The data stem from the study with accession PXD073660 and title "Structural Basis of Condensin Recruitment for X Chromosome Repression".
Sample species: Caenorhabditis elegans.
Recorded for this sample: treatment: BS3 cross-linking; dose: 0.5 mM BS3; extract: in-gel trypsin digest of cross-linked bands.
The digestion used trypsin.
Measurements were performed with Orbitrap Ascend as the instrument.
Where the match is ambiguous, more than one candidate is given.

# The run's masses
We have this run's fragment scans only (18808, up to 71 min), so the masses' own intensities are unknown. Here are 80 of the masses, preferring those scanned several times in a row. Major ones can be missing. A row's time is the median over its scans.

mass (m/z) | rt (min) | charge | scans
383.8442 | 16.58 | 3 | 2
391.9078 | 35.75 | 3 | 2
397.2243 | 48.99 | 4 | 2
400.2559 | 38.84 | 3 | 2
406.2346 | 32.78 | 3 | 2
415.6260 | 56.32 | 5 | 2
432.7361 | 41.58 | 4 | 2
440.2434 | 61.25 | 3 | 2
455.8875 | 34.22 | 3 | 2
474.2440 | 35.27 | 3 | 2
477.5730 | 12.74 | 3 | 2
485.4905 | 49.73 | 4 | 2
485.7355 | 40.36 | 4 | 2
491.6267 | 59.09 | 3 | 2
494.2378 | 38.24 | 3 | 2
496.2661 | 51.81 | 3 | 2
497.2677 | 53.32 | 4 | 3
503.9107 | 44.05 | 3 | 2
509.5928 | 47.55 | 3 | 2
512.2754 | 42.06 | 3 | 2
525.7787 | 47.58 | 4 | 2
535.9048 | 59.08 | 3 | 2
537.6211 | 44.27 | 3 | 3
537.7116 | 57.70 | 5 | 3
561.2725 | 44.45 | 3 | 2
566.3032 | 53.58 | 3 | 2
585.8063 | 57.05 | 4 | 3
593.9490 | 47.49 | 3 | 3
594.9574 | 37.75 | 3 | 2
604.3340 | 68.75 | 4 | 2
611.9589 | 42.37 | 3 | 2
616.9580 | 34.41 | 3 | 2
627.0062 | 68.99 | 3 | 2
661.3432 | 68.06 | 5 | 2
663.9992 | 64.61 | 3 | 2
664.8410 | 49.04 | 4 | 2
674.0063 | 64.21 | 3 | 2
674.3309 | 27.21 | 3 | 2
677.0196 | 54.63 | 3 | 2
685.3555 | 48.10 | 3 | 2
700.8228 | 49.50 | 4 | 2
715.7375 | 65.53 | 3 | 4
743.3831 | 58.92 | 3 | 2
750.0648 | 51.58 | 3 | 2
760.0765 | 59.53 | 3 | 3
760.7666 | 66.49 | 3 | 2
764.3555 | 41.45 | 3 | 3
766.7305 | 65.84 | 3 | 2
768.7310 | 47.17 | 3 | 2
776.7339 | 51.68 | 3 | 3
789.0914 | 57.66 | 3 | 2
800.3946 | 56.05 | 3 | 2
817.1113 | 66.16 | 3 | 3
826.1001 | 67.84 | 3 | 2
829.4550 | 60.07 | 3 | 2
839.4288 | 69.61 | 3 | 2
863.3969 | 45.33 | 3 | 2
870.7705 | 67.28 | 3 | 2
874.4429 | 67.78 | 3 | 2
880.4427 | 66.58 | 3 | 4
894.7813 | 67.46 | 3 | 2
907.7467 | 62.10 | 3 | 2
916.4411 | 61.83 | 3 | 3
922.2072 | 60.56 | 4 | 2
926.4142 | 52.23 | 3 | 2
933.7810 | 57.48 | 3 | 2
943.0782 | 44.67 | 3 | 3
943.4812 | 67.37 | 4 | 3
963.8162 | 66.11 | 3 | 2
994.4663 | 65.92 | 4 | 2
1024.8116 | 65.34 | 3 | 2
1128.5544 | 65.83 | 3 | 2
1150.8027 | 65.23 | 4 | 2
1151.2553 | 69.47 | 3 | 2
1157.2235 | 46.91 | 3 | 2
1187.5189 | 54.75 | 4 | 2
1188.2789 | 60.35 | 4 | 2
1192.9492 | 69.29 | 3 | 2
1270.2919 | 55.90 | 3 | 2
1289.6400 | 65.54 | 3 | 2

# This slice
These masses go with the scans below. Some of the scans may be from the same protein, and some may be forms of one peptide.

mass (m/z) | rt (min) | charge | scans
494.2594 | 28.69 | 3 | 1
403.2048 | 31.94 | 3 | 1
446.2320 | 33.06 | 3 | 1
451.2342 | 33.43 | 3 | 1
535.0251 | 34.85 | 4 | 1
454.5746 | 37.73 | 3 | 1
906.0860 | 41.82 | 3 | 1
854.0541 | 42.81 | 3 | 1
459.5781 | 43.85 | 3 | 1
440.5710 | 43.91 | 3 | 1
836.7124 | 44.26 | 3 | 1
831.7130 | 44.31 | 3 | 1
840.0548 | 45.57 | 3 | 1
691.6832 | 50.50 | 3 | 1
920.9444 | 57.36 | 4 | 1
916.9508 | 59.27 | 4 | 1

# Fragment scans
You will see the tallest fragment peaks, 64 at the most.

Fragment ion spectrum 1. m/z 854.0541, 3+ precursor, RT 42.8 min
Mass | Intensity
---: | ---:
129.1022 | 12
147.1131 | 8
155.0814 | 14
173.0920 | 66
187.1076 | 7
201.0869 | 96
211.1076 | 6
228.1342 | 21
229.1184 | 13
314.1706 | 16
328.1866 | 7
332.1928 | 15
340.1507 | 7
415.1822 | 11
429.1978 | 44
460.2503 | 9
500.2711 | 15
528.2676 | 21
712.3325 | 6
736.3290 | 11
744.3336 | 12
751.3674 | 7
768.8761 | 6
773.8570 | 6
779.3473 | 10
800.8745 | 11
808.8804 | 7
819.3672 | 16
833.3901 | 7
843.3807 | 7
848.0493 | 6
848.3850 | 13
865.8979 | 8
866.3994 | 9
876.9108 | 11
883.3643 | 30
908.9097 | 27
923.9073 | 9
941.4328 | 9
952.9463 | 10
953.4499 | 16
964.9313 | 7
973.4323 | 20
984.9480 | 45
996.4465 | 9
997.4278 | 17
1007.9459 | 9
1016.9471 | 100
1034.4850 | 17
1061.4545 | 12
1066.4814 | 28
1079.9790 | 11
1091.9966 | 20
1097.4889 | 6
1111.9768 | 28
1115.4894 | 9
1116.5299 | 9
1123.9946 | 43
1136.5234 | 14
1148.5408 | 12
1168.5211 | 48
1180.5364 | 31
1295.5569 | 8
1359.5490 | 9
Putative peptide: AELDVSESELKDM[Oxidation]TIMM[Dioxidation]EQGQK
Estimated confidence: 0.55
Runners-up: AELDVSESELKDM[Oxidation]TIM[Dioxidation]MEQGQK (0.35)
The peaks do not settle the modification site.
Source protein: Chromosome condensation protein dpy-27 (dpy-27, P48996)
Peak assignments (first sequence): 129.1022 -> y1-H2O; 147.1131 -> y1; 173.0920 -> a2; 187.1076 -> int. VS; 201.0869 -> b2; 229.1184 -> int. LD; 314.1706 -> b3; 328.1866 -> int. LDV; 332.1928 -> y3; 429.1978 -> b4; 460.2503 -> y4; 500.2711 -> a5; 528.2676 -> b5; 744.3336 -> b7; 768.8761 -> y13-CH4SO++; 773.8570 -> b14-H2O++; 800.8745 -> y13++; 848.0493 -> parent-H2O+++; 848.3850 -> parent-NH3+++; 876.9108 -> y15-CH4SO++; 883.3643 -> y7; 908.9097 -> y15++; 941.4328 -> y16-CH4SO++; 973.4323 -> y16++; 984.9480 -> y17-CH4SO++; 996.4465 -> y8; 1007.9459 -> y17-H2O++; 1016.9471 -> y17++; 1034.4850 -> y18-CH4SO++; 1066.4814 -> y18++; 1091.9966 -> y19-CH4SO++; 1097.4889 -> y9; 1115.4894 -> y19-NH3++; 1123.9946 -> y19++; 1148.5408 -> y20-CH4SO++; 1180.5364 -> y20++; 1295.5569 -> y11-CH4SO; 1359.5490 -> y11

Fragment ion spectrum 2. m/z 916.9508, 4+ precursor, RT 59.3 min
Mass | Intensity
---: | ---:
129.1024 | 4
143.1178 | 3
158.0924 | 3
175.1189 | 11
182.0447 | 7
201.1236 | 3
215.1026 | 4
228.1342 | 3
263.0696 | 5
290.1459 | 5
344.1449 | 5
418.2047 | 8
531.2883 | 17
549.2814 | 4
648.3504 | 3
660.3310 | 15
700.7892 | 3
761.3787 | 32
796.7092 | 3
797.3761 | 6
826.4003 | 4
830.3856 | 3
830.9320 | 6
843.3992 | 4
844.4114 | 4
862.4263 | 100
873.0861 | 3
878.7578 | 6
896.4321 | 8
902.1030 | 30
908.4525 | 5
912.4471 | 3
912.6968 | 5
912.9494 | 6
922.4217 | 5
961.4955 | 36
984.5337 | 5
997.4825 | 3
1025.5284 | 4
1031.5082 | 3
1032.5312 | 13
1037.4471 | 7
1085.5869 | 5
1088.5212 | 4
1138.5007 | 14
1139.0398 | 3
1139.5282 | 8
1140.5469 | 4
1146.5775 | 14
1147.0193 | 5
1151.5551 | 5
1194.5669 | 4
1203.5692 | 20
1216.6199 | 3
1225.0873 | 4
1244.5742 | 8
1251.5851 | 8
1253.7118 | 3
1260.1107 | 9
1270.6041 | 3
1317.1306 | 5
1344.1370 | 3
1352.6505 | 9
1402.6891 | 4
Putative peptide: VDELKGTLQTMM[Oxidation]AENIRDNTELNAVTTELQDR
Estimated confidence: 0.95
Source protein: Chromosome condensation protein dpy-27 (dpy-27, P48996)
Peak assignments: 158.0924 -> y1-NH3; 175.1189 -> y1; 201.1236 -> int. VT; 215.1026 -> b2; 228.1342 -> int. NI; 290.1459 -> y2; 344.1449 -> b3; 418.2047 -> y3; 531.2883 -> y4; 660.3310 -> y5; 761.3787 -> y6; 830.3856 -> b15-H2O++; 844.4114 -> y7-H2O; 862.4263 -> y7; 902.1030 -> b24+++; 912.4471 -> parent-H2O++++; 912.6968 -> parent-NH3++++; 912.9494 -> parent-NH3++++ M+1; 961.4955 -> y8; 984.5337 -> b9; 1031.5082 -> b18++; 1032.5312 -> y9; 1085.5869 -> b10; 1088.5212 -> b19++; 1139.0398 -> b20++; 1146.5775 -> y10; 1194.5669 -> b21-H2O++; 1203.5692 -> b21++; 1216.6199 -> b11; 1225.0873 -> y21++; 1251.5851 -> b22-NH3++; 1260.1107 -> b22++; 1317.1306 -> b23++; 1344.1370 -> b24-NH3++; 1352.6505 -> b24++

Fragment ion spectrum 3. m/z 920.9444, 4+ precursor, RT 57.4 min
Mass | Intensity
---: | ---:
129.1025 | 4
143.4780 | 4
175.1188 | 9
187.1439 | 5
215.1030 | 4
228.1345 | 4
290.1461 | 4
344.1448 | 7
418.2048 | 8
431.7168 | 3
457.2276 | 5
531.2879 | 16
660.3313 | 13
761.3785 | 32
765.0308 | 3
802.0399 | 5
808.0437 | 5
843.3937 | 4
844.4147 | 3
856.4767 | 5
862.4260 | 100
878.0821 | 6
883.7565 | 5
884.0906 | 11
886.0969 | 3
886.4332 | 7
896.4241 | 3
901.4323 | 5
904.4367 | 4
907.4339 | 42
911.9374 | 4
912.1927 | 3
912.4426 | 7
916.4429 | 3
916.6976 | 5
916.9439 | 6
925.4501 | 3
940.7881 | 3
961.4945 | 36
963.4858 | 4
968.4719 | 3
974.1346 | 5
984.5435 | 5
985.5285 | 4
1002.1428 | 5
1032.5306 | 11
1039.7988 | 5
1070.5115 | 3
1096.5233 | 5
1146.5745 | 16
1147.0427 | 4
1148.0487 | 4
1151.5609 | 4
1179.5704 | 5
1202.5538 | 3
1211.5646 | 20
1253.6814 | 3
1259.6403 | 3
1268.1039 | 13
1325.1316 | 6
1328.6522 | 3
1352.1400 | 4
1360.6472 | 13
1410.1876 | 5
Against scan 2, this peptide measures about 15.97 Da heavier. Shared peaks include scan 2's y3, y4, y5, y6, y7, y8, y9 and y10. Moved by the same mass, divided by the ion's charge: scan 2's b19++ to 1096.5233, b20++ to 1147.0427, b21++ to 1211.5646, b22++ to 1268.1039, b23++ to 1325.1316.
Putative peptide: VDELKGTLQTM[Oxidation]M[Oxidation]AENIRDNTELNAVTTELQDR
Estimated confidence: 0.90
Source protein: Chromosome condensation protein dpy-27 (dpy-27, P48996)
Peak assignments: 175.1188 -> y1; 215.1030 -> b2; 228.1345 -> int. NI; 290.1461 -> y2; 344.1448 -> b3; 418.2048 -> y3; 431.7168 -> y7++; 457.2276 -> b4; 531.2879 -> y4; 660.3313 -> y5; 761.3785 -> y6; 765.0308 -> b20+++; 808.0437 -> b21+++; 844.4147 -> y7-H2O; 856.4767 -> b8; 862.4260 -> y7; 883.7565 -> b23+++; 884.0906 -> b23+++ M+1; 907.4339 -> b24+++; 916.4429 -> parent-H2O++++; 916.6976 -> parent-NH3++++; 916.9439 -> parent-NH3++++ M+1; 961.4945 -> y8; 974.1346 -> b26+++; 984.5435 -> b9; 1032.5306 -> y9; 1096.5233 -> b19++; 1146.5745 -> y10; 1147.0427 -> b20++; 1151.5609 -> y20++; 1202.5538 -> b21-H2O++; 1211.5646 -> b21++; 1268.1039 -> b22++; 1325.1316 -> b23++; 1352.1400 -> b24-NH3++; 1360.6472 -> b24++; 1410.1876 -> b25++

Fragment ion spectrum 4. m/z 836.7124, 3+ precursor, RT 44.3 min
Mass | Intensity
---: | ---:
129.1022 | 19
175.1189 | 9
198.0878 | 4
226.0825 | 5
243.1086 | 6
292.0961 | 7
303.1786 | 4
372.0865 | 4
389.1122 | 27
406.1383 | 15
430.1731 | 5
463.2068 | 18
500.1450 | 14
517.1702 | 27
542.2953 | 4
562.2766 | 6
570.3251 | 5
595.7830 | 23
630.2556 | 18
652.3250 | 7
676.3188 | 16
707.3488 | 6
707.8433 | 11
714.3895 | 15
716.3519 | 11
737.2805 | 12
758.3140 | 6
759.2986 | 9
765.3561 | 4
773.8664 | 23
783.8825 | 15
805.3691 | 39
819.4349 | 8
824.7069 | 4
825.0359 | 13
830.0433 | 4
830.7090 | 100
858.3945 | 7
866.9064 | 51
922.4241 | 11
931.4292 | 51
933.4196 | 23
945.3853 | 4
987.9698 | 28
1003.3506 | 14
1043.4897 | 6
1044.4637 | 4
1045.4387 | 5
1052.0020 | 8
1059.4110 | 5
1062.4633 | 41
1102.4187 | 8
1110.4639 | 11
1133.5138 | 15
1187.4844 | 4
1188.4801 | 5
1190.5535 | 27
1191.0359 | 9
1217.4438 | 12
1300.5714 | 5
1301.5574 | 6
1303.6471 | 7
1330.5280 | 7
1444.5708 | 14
Putative peptide: QNM[Dioxidation]QLEWDQLKEQENVC[Carbamidomethyl]QR
Estimated confidence: 0.90
Source protein: Chromosome condensation protein dpy-27 (dpy-27, P48996)
Peak assignments: 175.1189 -> y1; 226.0825 -> b2-NH3; 243.1086 -> b2; 292.0961 -> int. M[Dioxidation]Q; 303.1786 -> y2; 389.1122 -> b3-NH3; 406.1383 -> b3; 430.1731 -> int. WDQ; 463.2068 -> y3; 517.1702 -> b4-NH3; 562.2766 -> y4; 595.7830 -> y9++; 630.2556 -> b5-NH3; 652.3250 -> y10++; 676.3188 -> y5; 707.3488 -> y11-H2O++; 707.8433 -> y11-NH3++; 716.3519 -> y11++; 758.3140 -> b6-H2O; 759.2986 -> b6-NH3; 765.3561 -> y12-NH3++; 773.8664 -> y12++; 805.3691 -> y6; 830.7090 -> parent-H2O+++; 858.3945 -> y13-NH3++; 866.9064 -> y13++; 922.4241 -> y14-H2O++; 931.4292 -> y14++; 933.4196 -> y7; 945.3853 -> b7-NH3; 987.9698 -> y15++; 1043.4897 -> y16-NH3++; 1045.4387 -> y8-NH3; 1052.0020 -> y16++; 1059.4110 -> b8-H2O; 1062.4633 -> y8; 1133.5138 -> y17++; 1187.4844 -> b9-H2O; 1188.4801 -> b9-H2O M+1; 1190.5535 -> y9; 1300.5714 -> b10-H2O; 1301.5574 -> b10-NH3; 1303.6471 -> y10

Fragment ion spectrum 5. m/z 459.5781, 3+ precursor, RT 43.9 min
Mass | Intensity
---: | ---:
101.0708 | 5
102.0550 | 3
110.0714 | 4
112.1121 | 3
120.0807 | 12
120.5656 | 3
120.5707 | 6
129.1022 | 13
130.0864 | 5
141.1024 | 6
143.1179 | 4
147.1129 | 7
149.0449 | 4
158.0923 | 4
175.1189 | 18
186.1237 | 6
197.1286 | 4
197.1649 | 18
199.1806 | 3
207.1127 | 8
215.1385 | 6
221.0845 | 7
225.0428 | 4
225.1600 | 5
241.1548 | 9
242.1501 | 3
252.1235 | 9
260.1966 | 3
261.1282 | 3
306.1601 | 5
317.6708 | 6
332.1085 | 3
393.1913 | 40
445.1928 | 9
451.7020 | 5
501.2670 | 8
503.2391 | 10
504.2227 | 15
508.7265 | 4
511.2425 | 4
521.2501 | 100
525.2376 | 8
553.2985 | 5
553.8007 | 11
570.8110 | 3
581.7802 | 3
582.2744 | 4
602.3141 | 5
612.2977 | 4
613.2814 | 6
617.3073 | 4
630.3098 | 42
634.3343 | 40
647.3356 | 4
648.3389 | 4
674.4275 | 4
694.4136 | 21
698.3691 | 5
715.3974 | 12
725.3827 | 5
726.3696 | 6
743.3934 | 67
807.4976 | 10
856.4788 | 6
Putative peptide: KLSD[Carbamidomethyl]ELLQSMR
Estimated confidence: 0.55
Runners-up: K[Carbamidomethyl]LSDELLQSMR (0.10); [Carbamidomethyl]-KLSDELLQSMR (0.05)
The peaks do not settle the modification site.
Source protein: Chromosome condensation protein dpy-27 (dpy-27, P48996), if the peptide is right
Peak assignments (first sequence): 101.0708 -> imm. Q; 102.0550 -> imm. E; 158.0923 -> y1-NH3; 175.1189 -> y1; 225.1600 -> b2-NH3; 242.1501 -> int. LQ; 252.1235 -> y4-H2O++; 261.1282 -> y4++; 306.1601 -> y2; 317.6708 -> y5++; 393.1913 -> y3; 501.2670 -> b4; 503.2391 -> y4-H2O; 504.2227 -> y4-NH3; 521.2501 -> y4; 602.3141 -> a5; 612.2977 -> b5-H2O; 613.2814 -> b5-NH3; 617.3073 -> y5-NH3; 630.3098 -> b5; 634.3343 -> y5; 715.3974 -> a6; 725.3827 -> b6-H2O; 726.3696 -> b6-NH3; 743.3934 -> b6; 856.4788 -> b7

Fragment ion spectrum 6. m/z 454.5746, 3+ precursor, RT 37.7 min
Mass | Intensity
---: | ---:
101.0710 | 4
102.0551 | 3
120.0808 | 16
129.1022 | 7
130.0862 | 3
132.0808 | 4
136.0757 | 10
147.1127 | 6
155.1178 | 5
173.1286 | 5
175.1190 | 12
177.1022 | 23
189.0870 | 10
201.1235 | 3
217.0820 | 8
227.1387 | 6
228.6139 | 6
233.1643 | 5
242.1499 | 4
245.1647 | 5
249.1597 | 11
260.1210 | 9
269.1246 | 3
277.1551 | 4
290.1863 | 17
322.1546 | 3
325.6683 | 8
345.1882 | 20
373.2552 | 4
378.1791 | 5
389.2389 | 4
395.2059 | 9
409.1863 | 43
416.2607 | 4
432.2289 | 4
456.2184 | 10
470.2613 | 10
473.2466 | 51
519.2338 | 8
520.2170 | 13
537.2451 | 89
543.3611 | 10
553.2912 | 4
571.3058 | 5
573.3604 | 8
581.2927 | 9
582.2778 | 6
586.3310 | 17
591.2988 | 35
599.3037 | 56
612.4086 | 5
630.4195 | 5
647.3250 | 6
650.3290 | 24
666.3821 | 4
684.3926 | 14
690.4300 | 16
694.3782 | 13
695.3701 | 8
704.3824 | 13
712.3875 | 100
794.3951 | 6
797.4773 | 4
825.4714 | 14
Putative peptide: [Delta:H(2)C(2)]-KLSDELLQSM[Oxidation]R
Estimated confidence: 0.80
Source protein: Chromosome condensation protein dpy-27 (dpy-27, P48996), if the peptide is right
Peak assignments: 101.0710 -> imm. Q; 102.0551 -> imm. E; 155.1178 -> b1; 173.1286 -> int. LS-CO; 175.1190 -> y1; 201.1235 -> int. LS; 242.1499 -> int. LQ; 260.1210 -> y4-H2O++; 269.1246 -> y4++; 322.1546 -> y2; 325.6683 -> y5++; 345.1882 -> y3-CH4SO; 409.1863 -> y3; 470.2613 -> b4; 473.2466 -> y4-CH4SO; 519.2338 -> y4-H2O; 520.2170 -> y4-NH3; 537.2451 -> y4; 571.3058 -> a5; 581.2927 -> b5-H2O; 582.2778 -> b5-NH3; 586.3310 -> y5-CH4SO; 599.3037 -> b5; 650.3290 -> y5; 684.3926 -> a6; 694.3782 -> b6-H2O; 712.3875 -> b6; 797.4773 -> a7; 825.4714 -> b7

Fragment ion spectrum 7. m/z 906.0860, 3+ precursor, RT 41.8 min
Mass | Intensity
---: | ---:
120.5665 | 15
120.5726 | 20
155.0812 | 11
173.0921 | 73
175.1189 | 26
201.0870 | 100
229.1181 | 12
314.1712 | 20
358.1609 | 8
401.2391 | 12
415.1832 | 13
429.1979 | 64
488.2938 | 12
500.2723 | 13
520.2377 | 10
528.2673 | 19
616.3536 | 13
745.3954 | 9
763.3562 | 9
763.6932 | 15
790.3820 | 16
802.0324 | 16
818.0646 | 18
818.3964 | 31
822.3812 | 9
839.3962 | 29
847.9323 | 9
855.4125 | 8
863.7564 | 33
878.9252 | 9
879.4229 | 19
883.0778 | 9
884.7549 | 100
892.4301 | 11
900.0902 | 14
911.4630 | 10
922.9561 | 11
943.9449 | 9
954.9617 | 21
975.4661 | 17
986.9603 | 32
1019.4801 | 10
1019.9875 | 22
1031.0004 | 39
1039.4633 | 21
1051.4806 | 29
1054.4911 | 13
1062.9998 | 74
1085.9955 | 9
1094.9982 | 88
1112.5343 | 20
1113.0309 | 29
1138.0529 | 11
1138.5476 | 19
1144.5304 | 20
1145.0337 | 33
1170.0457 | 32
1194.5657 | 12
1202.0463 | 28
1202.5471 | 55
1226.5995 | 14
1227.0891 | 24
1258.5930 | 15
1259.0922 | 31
Putative peptide: AELDVSESELKDM[Oxidation]TIMM[Dioxidation]EQGQKR
Estimated confidence: 0.50
Runners-up: AELDVSESELKDM[Oxidation]TIM[Dioxidation]MEQGQKR (0.40)
The peaks do not settle the modification site.
Source protein: Chromosome condensation protein dpy-27 (dpy-27, P48996)
Peak assignments (first sequence): 173.0921 -> a2; 175.1189 -> y1; 201.0870 -> b2; 229.1181 -> int. LD; 314.1712 -> b3; 358.1609 -> int. ELD; 429.1979 -> b4; 488.2938 -> y4; 500.2723 -> a5; 520.2377 -> y8++; 528.2673 -> b5; 616.3536 -> y5; 745.3954 -> y6; 790.3820 -> y13-CH4SO++; 822.3812 -> y13++; 839.3962 -> b15++; 878.9252 -> y14++; 884.7549 -> parent-CH4SO+++; 900.0902 -> parent-H2O+++; 954.9617 -> y16-CH4SO++; 986.9603 -> y16++; 1019.4801 -> y17-CH4SO++; 1019.9875 -> y17-CH4SO++ M+1; 1039.4633 -> y8; 1051.4806 -> y17++; 1062.9998 -> y18-CH4SO++; 1085.9955 -> y18-H2O++; 1094.9982 -> y18++; 1112.5343 -> y19-CH4SO++; 1113.0309 -> y19-CH4SO++ M+1; 1144.5304 -> y19++; 1145.0337 -> y19++ M+1; 1170.0457 -> y20-CH4SO++; 1202.0463 -> y20++; 1202.5471 -> y20++ M+1; 1258.5930 -> y21++; 1259.0922 -> y21++ M+1

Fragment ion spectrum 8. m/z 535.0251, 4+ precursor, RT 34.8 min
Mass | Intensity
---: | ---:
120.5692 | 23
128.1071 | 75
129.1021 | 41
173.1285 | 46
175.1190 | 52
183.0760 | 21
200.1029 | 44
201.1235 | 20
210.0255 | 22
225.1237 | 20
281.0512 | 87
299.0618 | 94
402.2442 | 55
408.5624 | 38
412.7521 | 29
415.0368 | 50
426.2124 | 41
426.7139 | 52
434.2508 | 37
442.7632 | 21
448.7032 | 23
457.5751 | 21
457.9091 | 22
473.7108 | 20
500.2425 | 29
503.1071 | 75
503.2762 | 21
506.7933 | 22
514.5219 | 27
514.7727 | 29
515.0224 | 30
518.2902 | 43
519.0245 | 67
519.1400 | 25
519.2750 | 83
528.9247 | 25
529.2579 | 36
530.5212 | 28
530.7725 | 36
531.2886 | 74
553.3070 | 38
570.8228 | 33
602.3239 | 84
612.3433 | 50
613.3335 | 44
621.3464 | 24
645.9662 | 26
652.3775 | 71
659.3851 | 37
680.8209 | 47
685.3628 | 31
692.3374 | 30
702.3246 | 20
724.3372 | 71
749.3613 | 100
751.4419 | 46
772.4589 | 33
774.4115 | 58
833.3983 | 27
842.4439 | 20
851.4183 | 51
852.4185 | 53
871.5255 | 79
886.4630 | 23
Putative peptide: RVDELKGTLQTM[Oxidation]M[Oxidation]AENIR
Estimated confidence: 0.99
Source protein: Chromosome condensation protein dpy-27 (dpy-27, P48996)
Peak assignments: 175.1190 -> y1; 402.2442 -> y3; 448.7032 -> y7++; 500.2425 -> b4; 506.7933 -> b9++; 519.0245 -> parent-CH4SO++++; 519.2750 -> parent-CH4SO++++ M+1; 530.5212 -> parent-H2O++++; 530.7725 -> parent-NH3++++; 531.2886 -> y4; 570.8228 -> b10++; 602.3239 -> y5; 612.3433 -> b11-H2O++; 613.3335 -> b5; 621.3464 -> b11++; 685.3628 -> y6-CH4SO; 749.3613 -> y6

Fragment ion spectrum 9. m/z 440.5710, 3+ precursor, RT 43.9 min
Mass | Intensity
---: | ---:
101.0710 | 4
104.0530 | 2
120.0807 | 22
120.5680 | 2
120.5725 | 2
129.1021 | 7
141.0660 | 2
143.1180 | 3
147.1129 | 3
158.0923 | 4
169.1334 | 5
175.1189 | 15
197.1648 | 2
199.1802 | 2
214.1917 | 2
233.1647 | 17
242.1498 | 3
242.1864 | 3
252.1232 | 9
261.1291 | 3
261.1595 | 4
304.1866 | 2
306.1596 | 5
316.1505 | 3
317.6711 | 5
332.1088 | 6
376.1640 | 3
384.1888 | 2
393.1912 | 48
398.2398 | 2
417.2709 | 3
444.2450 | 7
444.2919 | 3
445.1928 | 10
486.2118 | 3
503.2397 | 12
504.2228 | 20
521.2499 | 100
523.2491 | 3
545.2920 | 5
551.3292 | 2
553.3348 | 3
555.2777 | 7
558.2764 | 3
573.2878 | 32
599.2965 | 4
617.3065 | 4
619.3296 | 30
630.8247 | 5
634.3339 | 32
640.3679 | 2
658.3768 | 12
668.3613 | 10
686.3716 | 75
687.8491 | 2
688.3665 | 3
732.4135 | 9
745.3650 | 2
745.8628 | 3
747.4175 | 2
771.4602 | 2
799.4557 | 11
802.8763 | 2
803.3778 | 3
Putative peptide: KLSDELLQSMR
Estimated confidence: 0.99
Source protein: Chromosome condensation protein dpy-27 (dpy-27, P48996)
Peak assignments: 101.0710 -> imm. Q; 104.0530 -> imm. M; 158.0923 -> y1-NH3; 175.1189 -> y1; 214.1917 -> a2; 242.1498 -> int. LQ; 242.1864 -> b2; 252.1232 -> y4-H2O++; 261.1291 -> y4++; 306.1596 -> y2; 316.1505 -> int. LSD; 317.6711 -> y5++; 332.1088 -> int. SDE; 376.1640 -> y3-NH3; 393.1912 -> y3; 444.2450 -> b4; 445.1928 -> int. LSDE; 503.2397 -> y4-H2O; 504.2228 -> y4-NH3; 521.2499 -> y4; 545.2920 -> a5; 555.2777 -> b5-H2O; 573.2878 -> b5; 617.3065 -> y5-NH3; 634.3339 -> y5; 658.3768 -> a6; 668.3613 -> b6-H2O; 686.3716 -> b6; 747.4175 -> y6; 771.4602 -> a7; 799.4557 -> b7

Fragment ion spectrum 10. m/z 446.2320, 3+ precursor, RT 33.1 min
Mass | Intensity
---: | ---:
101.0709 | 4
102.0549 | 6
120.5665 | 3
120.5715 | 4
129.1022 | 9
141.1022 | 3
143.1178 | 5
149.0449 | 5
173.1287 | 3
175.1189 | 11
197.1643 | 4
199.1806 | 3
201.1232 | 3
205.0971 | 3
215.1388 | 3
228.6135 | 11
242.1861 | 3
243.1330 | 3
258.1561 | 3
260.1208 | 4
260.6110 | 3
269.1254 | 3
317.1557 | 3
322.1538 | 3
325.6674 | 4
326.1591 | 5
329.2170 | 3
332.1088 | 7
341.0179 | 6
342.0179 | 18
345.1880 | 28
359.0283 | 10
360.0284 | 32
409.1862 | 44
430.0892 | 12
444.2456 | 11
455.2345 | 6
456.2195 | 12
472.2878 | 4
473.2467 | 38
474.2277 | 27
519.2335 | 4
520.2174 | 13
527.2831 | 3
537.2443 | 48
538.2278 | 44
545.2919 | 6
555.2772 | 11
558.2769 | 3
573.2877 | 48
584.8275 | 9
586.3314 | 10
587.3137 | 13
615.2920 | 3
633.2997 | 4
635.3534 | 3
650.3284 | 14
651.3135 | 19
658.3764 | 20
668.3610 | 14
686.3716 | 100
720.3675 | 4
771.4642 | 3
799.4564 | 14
Putative peptide: KLSDELLQSM[Oxidation]R isolated at M+1
Estimated confidence: 0.85
Source protein: Chromosome condensation protein dpy-27 (dpy-27, P48996)
Peak assignments: 101.0709 -> imm. Q; 102.0549 -> imm. E; 173.1287 -> int. LS-CO; 175.1189 -> y1; 201.1232 -> int. LS; 205.0971 -> y3++; 215.1388 -> int. EL-CO; 242.1861 -> b2; 243.1330 -> int. EL; 258.1561 -> y2-CH4SO; 260.1208 -> y4-H2O++; 260.6110 -> y4-NH3++; 269.1254 -> y4++; 317.1557 -> y5-NH3++; 322.1538 -> y2; 325.6674 -> y5++; 329.2170 -> b3; 332.1088 -> int. SDE; 345.1880 -> y3-CH4SO; 409.1862 -> y3; 444.2456 -> b4; 473.2467 -> y4-CH4SO; 519.2335 -> y4-H2O; 520.2174 -> y4-NH3; 537.2443 -> y4; 545.2919 -> a5; 555.2772 -> b5-H2O; 573.2877 -> b5; 586.3314 -> y5-CH4SO; 633.2997 -> y5-NH3; 650.3284 -> y5; 658.3764 -> a6; 668.3610 -> b6-H2O; 686.3716 -> b6; 771.4642 -> a7; 799.4564 -> b7

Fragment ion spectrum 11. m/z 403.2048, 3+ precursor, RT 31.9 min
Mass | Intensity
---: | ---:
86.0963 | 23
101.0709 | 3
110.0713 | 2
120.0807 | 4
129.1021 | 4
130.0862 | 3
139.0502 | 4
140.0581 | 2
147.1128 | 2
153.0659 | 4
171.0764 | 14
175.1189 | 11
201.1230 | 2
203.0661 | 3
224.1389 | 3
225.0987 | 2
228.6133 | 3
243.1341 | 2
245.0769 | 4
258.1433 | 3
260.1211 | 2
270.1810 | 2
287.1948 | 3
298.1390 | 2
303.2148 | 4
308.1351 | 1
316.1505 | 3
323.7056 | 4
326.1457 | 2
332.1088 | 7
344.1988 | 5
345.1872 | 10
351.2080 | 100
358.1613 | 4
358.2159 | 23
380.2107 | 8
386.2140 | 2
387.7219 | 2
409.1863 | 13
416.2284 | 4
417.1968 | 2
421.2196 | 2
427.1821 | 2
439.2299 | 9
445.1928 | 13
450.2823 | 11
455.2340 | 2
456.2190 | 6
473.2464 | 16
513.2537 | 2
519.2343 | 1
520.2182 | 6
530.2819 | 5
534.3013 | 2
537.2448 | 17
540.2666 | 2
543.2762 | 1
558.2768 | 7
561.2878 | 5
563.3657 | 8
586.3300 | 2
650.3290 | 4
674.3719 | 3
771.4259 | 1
Putative peptide: LSDELLQSM[Oxidation]R
Estimated confidence: 0.99
Source protein: Chromosome condensation protein dpy-27 (dpy-27, P48996)
Peak assignments: 86.0963 -> imm. L/I; 101.0709 -> imm. Q; 153.0659 -> y2-NH3++; 175.1189 -> y1; 201.1230 -> b2; 260.1211 -> y4-H2O++; 298.1390 -> b3-H2O; 316.1505 -> b3; 332.1088 -> int. SDE; 345.1872 -> y3-CH4SO; 358.1613 -> int. DEL; 409.1863 -> y3; 417.1968 -> a4; 427.1821 -> b4-H2O; 445.1928 -> b4; 473.2464 -> y4-CH4SO; 519.2343 -> y4-H2O; 520.2182 -> y4-NH3; 530.2819 -> a5; 537.2448 -> y4; 540.2666 -> b5-H2O; 558.2768 -> b5; 586.3300 -> y5-CH4SO; 650.3290 -> y5

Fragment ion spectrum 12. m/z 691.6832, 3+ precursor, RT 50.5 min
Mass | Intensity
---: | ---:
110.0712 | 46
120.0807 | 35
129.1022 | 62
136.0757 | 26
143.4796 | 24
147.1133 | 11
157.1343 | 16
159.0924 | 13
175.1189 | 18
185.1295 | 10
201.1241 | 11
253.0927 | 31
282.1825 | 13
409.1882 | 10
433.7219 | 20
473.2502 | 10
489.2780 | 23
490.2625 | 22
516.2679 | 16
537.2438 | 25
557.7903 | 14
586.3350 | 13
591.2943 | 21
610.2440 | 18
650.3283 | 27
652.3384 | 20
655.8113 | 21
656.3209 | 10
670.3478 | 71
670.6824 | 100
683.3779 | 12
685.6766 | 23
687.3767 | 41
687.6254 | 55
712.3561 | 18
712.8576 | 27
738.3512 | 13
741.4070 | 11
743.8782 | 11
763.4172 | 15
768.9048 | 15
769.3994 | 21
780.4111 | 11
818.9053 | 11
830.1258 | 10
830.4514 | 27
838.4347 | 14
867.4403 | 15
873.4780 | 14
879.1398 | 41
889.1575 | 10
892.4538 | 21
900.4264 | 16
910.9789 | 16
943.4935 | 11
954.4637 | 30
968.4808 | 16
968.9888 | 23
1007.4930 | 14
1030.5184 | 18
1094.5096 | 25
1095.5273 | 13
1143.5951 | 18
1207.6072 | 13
Compared with scan 11, the neutral mass is about 865.44 Da heavier. The peaks in common include scan 11's y1, y3, y4 and y5.
Putative peptide: HDDLEKKLSDELLQSM[Oxidation]R
Estimated confidence: 0.99
Source protein: Chromosome condensation protein dpy-27 (dpy-27, P48996)
Peak assignments: 110.0712 -> imm. H; 175.1189 -> y1; 253.0927 -> b2; 409.1882 -> y3; 433.7219 -> b7++; 490.2625 -> b8++; 537.2438 -> y4; 591.2943 -> b10++; 610.2440 -> b5; 650.3283 -> y5; 655.8113 -> b11++; 670.3478 -> parent-CH4SO+++; 670.6824 -> parent-CH4SO+++ M+1; 685.6766 -> parent-H2O+++; 712.3561 -> b12++; 712.8576 -> b12++ M+1; 738.3512 -> b6; 763.4172 -> y6; 768.9048 -> b13++; 769.3994 -> b13++ M+1; 867.4403 -> b15-H2O++; 892.4538 -> y7; 910.9789 -> y15++; 968.4808 -> y16++; 968.9888 -> y16++ M+1; 1007.4930 -> y8; 1030.5184 -> y9-CH4SO; 1094.5096 -> y9; 1143.5951 -> y10-CH4SO; 1207.6072 -> y10

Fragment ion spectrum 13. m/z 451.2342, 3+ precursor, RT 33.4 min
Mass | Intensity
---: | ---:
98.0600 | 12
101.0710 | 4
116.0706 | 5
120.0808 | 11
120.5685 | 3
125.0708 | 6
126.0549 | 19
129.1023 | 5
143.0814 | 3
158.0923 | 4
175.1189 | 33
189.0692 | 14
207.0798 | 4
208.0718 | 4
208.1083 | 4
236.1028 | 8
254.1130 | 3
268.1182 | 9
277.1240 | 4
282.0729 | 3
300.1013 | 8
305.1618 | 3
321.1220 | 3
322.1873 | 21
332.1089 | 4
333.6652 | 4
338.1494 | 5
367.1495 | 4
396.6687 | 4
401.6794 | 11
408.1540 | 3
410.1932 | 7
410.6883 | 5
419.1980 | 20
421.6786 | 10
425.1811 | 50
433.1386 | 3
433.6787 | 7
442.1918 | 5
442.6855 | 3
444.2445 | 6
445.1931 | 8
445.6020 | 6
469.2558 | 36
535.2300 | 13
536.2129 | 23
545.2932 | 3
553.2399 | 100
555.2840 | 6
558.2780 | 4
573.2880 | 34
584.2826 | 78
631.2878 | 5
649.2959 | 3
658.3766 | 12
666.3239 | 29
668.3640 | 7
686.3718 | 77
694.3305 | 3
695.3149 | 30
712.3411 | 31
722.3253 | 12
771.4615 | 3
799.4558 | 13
Compared with scan 9, this peptide measures about 31.99 Da heavier. Recurring here: that scan's b4, b5, b6, b7 and y1. Moved by the same mass, divided by the ion's charge: that scan's y2 to 338.1494, y3 to 425.1811, y4 to 553.2399, y4++ to 277.1240, y5 to 666.3239.
Putative peptide: KLSDELLQSM[Dioxidation]R
Estimated confidence: 0.90
Source protein: Chromosome condensation protein dpy-27 (dpy-27, P48996)
Peak assignments: 101.0710 -> imm. Q; 158.0923 -> y1-NH3; 175.1189 -> y1; 268.1182 -> y4-H2O++; 277.1240 -> y4++; 321.1220 -> y2-NH3; 332.1089 -> int. SDE; 333.6652 -> y5++; 338.1494 -> y2; 408.1540 -> y3-NH3; 425.1811 -> y3; 444.2445 -> b4; 445.1931 -> int. LSDE; 535.2300 -> y4-H2O; 536.2129 -> y4-NH3; 545.2932 -> a5; 553.2399 -> y4; 573.2880 -> b5; 649.2959 -> y5-NH3; 658.3766 -> a6; 666.3239 -> y5; 668.3640 -> b6-H2O; 686.3718 -> b6; 771.4615 -> a7; 799.4558 -> b7

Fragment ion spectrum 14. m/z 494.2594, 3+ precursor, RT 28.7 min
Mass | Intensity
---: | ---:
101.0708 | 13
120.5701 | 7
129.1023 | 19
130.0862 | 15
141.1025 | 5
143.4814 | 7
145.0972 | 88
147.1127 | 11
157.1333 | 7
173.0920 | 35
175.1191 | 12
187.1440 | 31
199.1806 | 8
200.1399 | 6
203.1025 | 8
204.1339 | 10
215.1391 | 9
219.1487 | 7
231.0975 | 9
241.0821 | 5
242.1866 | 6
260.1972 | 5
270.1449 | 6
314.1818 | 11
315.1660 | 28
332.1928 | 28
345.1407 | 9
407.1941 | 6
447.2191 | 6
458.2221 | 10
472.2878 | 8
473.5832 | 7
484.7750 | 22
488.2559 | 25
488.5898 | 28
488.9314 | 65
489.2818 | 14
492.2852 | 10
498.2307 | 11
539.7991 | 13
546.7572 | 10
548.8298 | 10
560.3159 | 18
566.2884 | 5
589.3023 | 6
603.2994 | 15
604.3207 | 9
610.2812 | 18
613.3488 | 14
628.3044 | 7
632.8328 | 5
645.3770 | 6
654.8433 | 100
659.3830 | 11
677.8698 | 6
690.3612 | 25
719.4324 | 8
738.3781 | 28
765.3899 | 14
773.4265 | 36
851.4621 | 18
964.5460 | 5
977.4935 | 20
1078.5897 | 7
Putative peptide: unidentified

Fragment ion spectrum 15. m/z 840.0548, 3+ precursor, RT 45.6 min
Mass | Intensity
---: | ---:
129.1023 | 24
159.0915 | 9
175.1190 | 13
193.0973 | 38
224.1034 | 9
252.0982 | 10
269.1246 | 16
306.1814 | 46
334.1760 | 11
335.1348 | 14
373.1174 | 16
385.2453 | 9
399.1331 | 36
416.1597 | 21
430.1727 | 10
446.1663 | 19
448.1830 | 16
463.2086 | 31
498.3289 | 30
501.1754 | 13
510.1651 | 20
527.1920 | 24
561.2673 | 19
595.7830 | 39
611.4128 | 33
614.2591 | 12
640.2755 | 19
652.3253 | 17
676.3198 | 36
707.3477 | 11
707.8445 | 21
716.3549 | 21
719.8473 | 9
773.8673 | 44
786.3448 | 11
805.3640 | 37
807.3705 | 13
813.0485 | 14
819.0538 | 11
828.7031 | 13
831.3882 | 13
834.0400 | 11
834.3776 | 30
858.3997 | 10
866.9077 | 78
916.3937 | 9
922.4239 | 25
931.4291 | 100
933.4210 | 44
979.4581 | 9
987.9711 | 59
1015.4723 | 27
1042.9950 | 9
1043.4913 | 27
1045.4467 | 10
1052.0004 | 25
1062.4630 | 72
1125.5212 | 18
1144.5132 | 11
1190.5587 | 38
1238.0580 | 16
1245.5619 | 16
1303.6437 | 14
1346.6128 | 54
Putative peptide: [Delta:H(2)C(2)]-QNM[Oxidation]QLEWDQLKEQENVC[Carbamidomethyl]QR
Estimated confidence: 0.35
Source protein: Chromosome condensation protein dpy-27 (dpy-27, P48996), if the peptide is right
Peak assignments: 159.0915 -> imm. W; 175.1190 -> y1; 252.0982 -> b2-NH3; 269.1246 -> b2; 399.1331 -> b3-NH3; 416.1597 -> b3; 430.1727 -> int. WDQ; 463.2086 -> y3; 527.1920 -> b4-NH3; 595.7830 -> y9++; 640.2755 -> b5-NH3; 652.3253 -> y10++; 676.3198 -> y5; 707.3477 -> y11-H2O++; 707.8445 -> y11-NH3++; 716.3549 -> y11++; 719.8473 -> b11-H2O++; 773.8673 -> y12++; 786.3448 -> b6; 805.3640 -> y6; 834.3776 -> parent-NH3+++; 858.3997 -> y13-NH3++; 866.9077 -> y13++; 916.3937 -> y7-NH3; 922.4239 -> y14-H2O++; 931.4291 -> y14++; 933.4210 -> y7; 979.4581 -> y15-NH3++; 987.9711 -> y15++; 1042.9950 -> y16-H2O++; 1043.4913 -> y16-NH3++; 1045.4467 -> y8-NH3; 1052.0004 -> y16++; 1062.4630 -> y8; 1125.5212 -> y17++; 1190.5587 -> y9; 1303.6437 -> y10

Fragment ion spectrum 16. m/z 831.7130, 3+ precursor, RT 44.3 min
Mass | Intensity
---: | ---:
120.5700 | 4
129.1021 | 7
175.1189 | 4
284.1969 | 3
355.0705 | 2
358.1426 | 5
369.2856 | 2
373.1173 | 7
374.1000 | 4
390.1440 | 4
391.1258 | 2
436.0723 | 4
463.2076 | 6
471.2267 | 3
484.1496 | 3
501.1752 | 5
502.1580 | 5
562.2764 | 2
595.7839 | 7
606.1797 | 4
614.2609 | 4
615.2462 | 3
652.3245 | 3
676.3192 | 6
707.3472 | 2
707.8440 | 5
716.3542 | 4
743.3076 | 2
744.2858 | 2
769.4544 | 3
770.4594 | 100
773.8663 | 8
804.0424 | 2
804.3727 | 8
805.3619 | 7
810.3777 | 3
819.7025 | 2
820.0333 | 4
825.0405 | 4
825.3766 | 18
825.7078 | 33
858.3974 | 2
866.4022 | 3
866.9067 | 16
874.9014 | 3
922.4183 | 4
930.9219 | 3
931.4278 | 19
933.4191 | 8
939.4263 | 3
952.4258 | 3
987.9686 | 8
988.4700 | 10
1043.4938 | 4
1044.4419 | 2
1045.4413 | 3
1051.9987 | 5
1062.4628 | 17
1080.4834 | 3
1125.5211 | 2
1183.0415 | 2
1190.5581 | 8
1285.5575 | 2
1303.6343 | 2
Relative to scan 4, the neutral mass is about 15.00 Da lighter. Recurring here: that scan's y10, y10++, y11++, y12++, y13++, y14++, y15++ and y16++.
Putative peptide: QN[Deamidated]M[Oxidation]QLEWDQLKEQENVC[Carbamidomethyl]QR
Estimated confidence: 0.90
Runners-up: Q[Deamidated]NM[Oxidation]QLEWDQLKEQENVC[Carbamidomethyl]QR (0.10)
The peaks do not settle the modification site.
Source protein: Chromosome condensation protein dpy-27 (dpy-27, P48996)
Peak assignments (first sequence): 175.1189 -> y1; 373.1173 -> b3-H2O; 374.1000 -> b3-NH3; 391.1258 -> b3; 463.2076 -> y3; 501.1752 -> b4-H2O; 502.1580 -> b4-NH3; 562.2764 -> y4; 595.7839 -> y9++; 614.2609 -> b5-H2O; 615.2462 -> b5-NH3; 652.3245 -> y10++; 676.3192 -> y5; 707.3472 -> y11-H2O++; 707.8440 -> y11-NH3++; 716.3542 -> y11++; 743.3076 -> b6-H2O; 744.2858 -> b6-NH3; 773.8663 -> y12++; 805.3619 -> y6; 810.3777 -> parent-CH4SO+++; 825.7078 -> parent-H2O+++; 858.3974 -> y13-NH3++; 866.9067 -> y13++; 922.4183 -> y14-H2O++; 931.4278 -> y14++; 933.4191 -> y7; 987.9686 -> y15++; 988.4700 -> y15++ M+1; 1043.4938 -> y16-NH3++; 1045.4413 -> y8-NH3; 1051.9987 -> y16++; 1062.4628 -> y8; 1125.5211 -> y17++; 1190.5581 -> y9; 1285.5575 -> b10-H2O; 1303.6343 -> y10

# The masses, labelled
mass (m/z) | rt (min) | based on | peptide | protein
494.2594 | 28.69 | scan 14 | unlabelled | -
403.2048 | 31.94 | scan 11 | LSDELLQSM[Oxidation]R | dpy-27
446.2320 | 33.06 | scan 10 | KLSDELLQSM[Oxidation]R isolated at M+1 | dpy-27
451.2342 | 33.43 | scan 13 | KLSDELLQSM[Dioxidation]R | dpy-27
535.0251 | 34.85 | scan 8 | RVDELKGTLQTM[Oxidation]M[Oxidation]AENIR | dpy-27
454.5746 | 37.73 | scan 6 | [Delta:H(2)C(2)]-KLSDELLQSM[Oxidation]R (uncertain) | dpy-27, if the peptide is right
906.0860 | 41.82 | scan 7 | AELDVSESELKDM[Oxidation]TIMM[Dioxidation]EQGQKR (site uncertain) | dpy-27
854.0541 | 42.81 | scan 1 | AELDVSESELKDM[Oxidation]TIMM[Dioxidation]EQGQK (site uncertain) | dpy-27
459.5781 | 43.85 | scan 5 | KLSD[Carbamidomethyl]ELLQSMR (uncertain) | dpy-27, if the peptide is right
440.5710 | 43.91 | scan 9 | KLSDELLQSMR | dpy-27
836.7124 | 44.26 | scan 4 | QNM[Dioxidation]QLEWDQLKEQENVC[Carbamidomethyl]QR | dpy-27
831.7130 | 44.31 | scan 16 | QN[Deamidated]M[Oxidation]QLEWDQLKEQENVC[Carbamidomethyl]QR (site uncertain) | dpy-27
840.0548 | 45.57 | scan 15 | [Delta:H(2)C(2)]-QNM[Oxidation]QLEWDQLKEQENVC[Carbamidomethyl]QR (only a guess) | dpy-27, if the peptide is right
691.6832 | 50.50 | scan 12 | HDDLEKKLSDELLQSM[Oxidation]R | dpy-27
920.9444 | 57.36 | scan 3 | VDELKGTLQTM[Oxidation]M[Oxidation]AENIRDNTELNAVTTELQDR | dpy-27
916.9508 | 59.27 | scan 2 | VDELKGTLQTMM[Oxidation]AENIRDNTELNAVTTELQDR | dpy-27

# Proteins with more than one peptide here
- Scans 1, 2, 3, 4, 7, 8, 9, 10, 11, 12, 13 and 16: 8 peptides of Chromosome condensation protein dpy-27 (dpy-27, P48996). These scans cover residues 449-467, 487-503 and 506-560 of its 1469 residues. Scans 5, 6 and 15 may belong here too.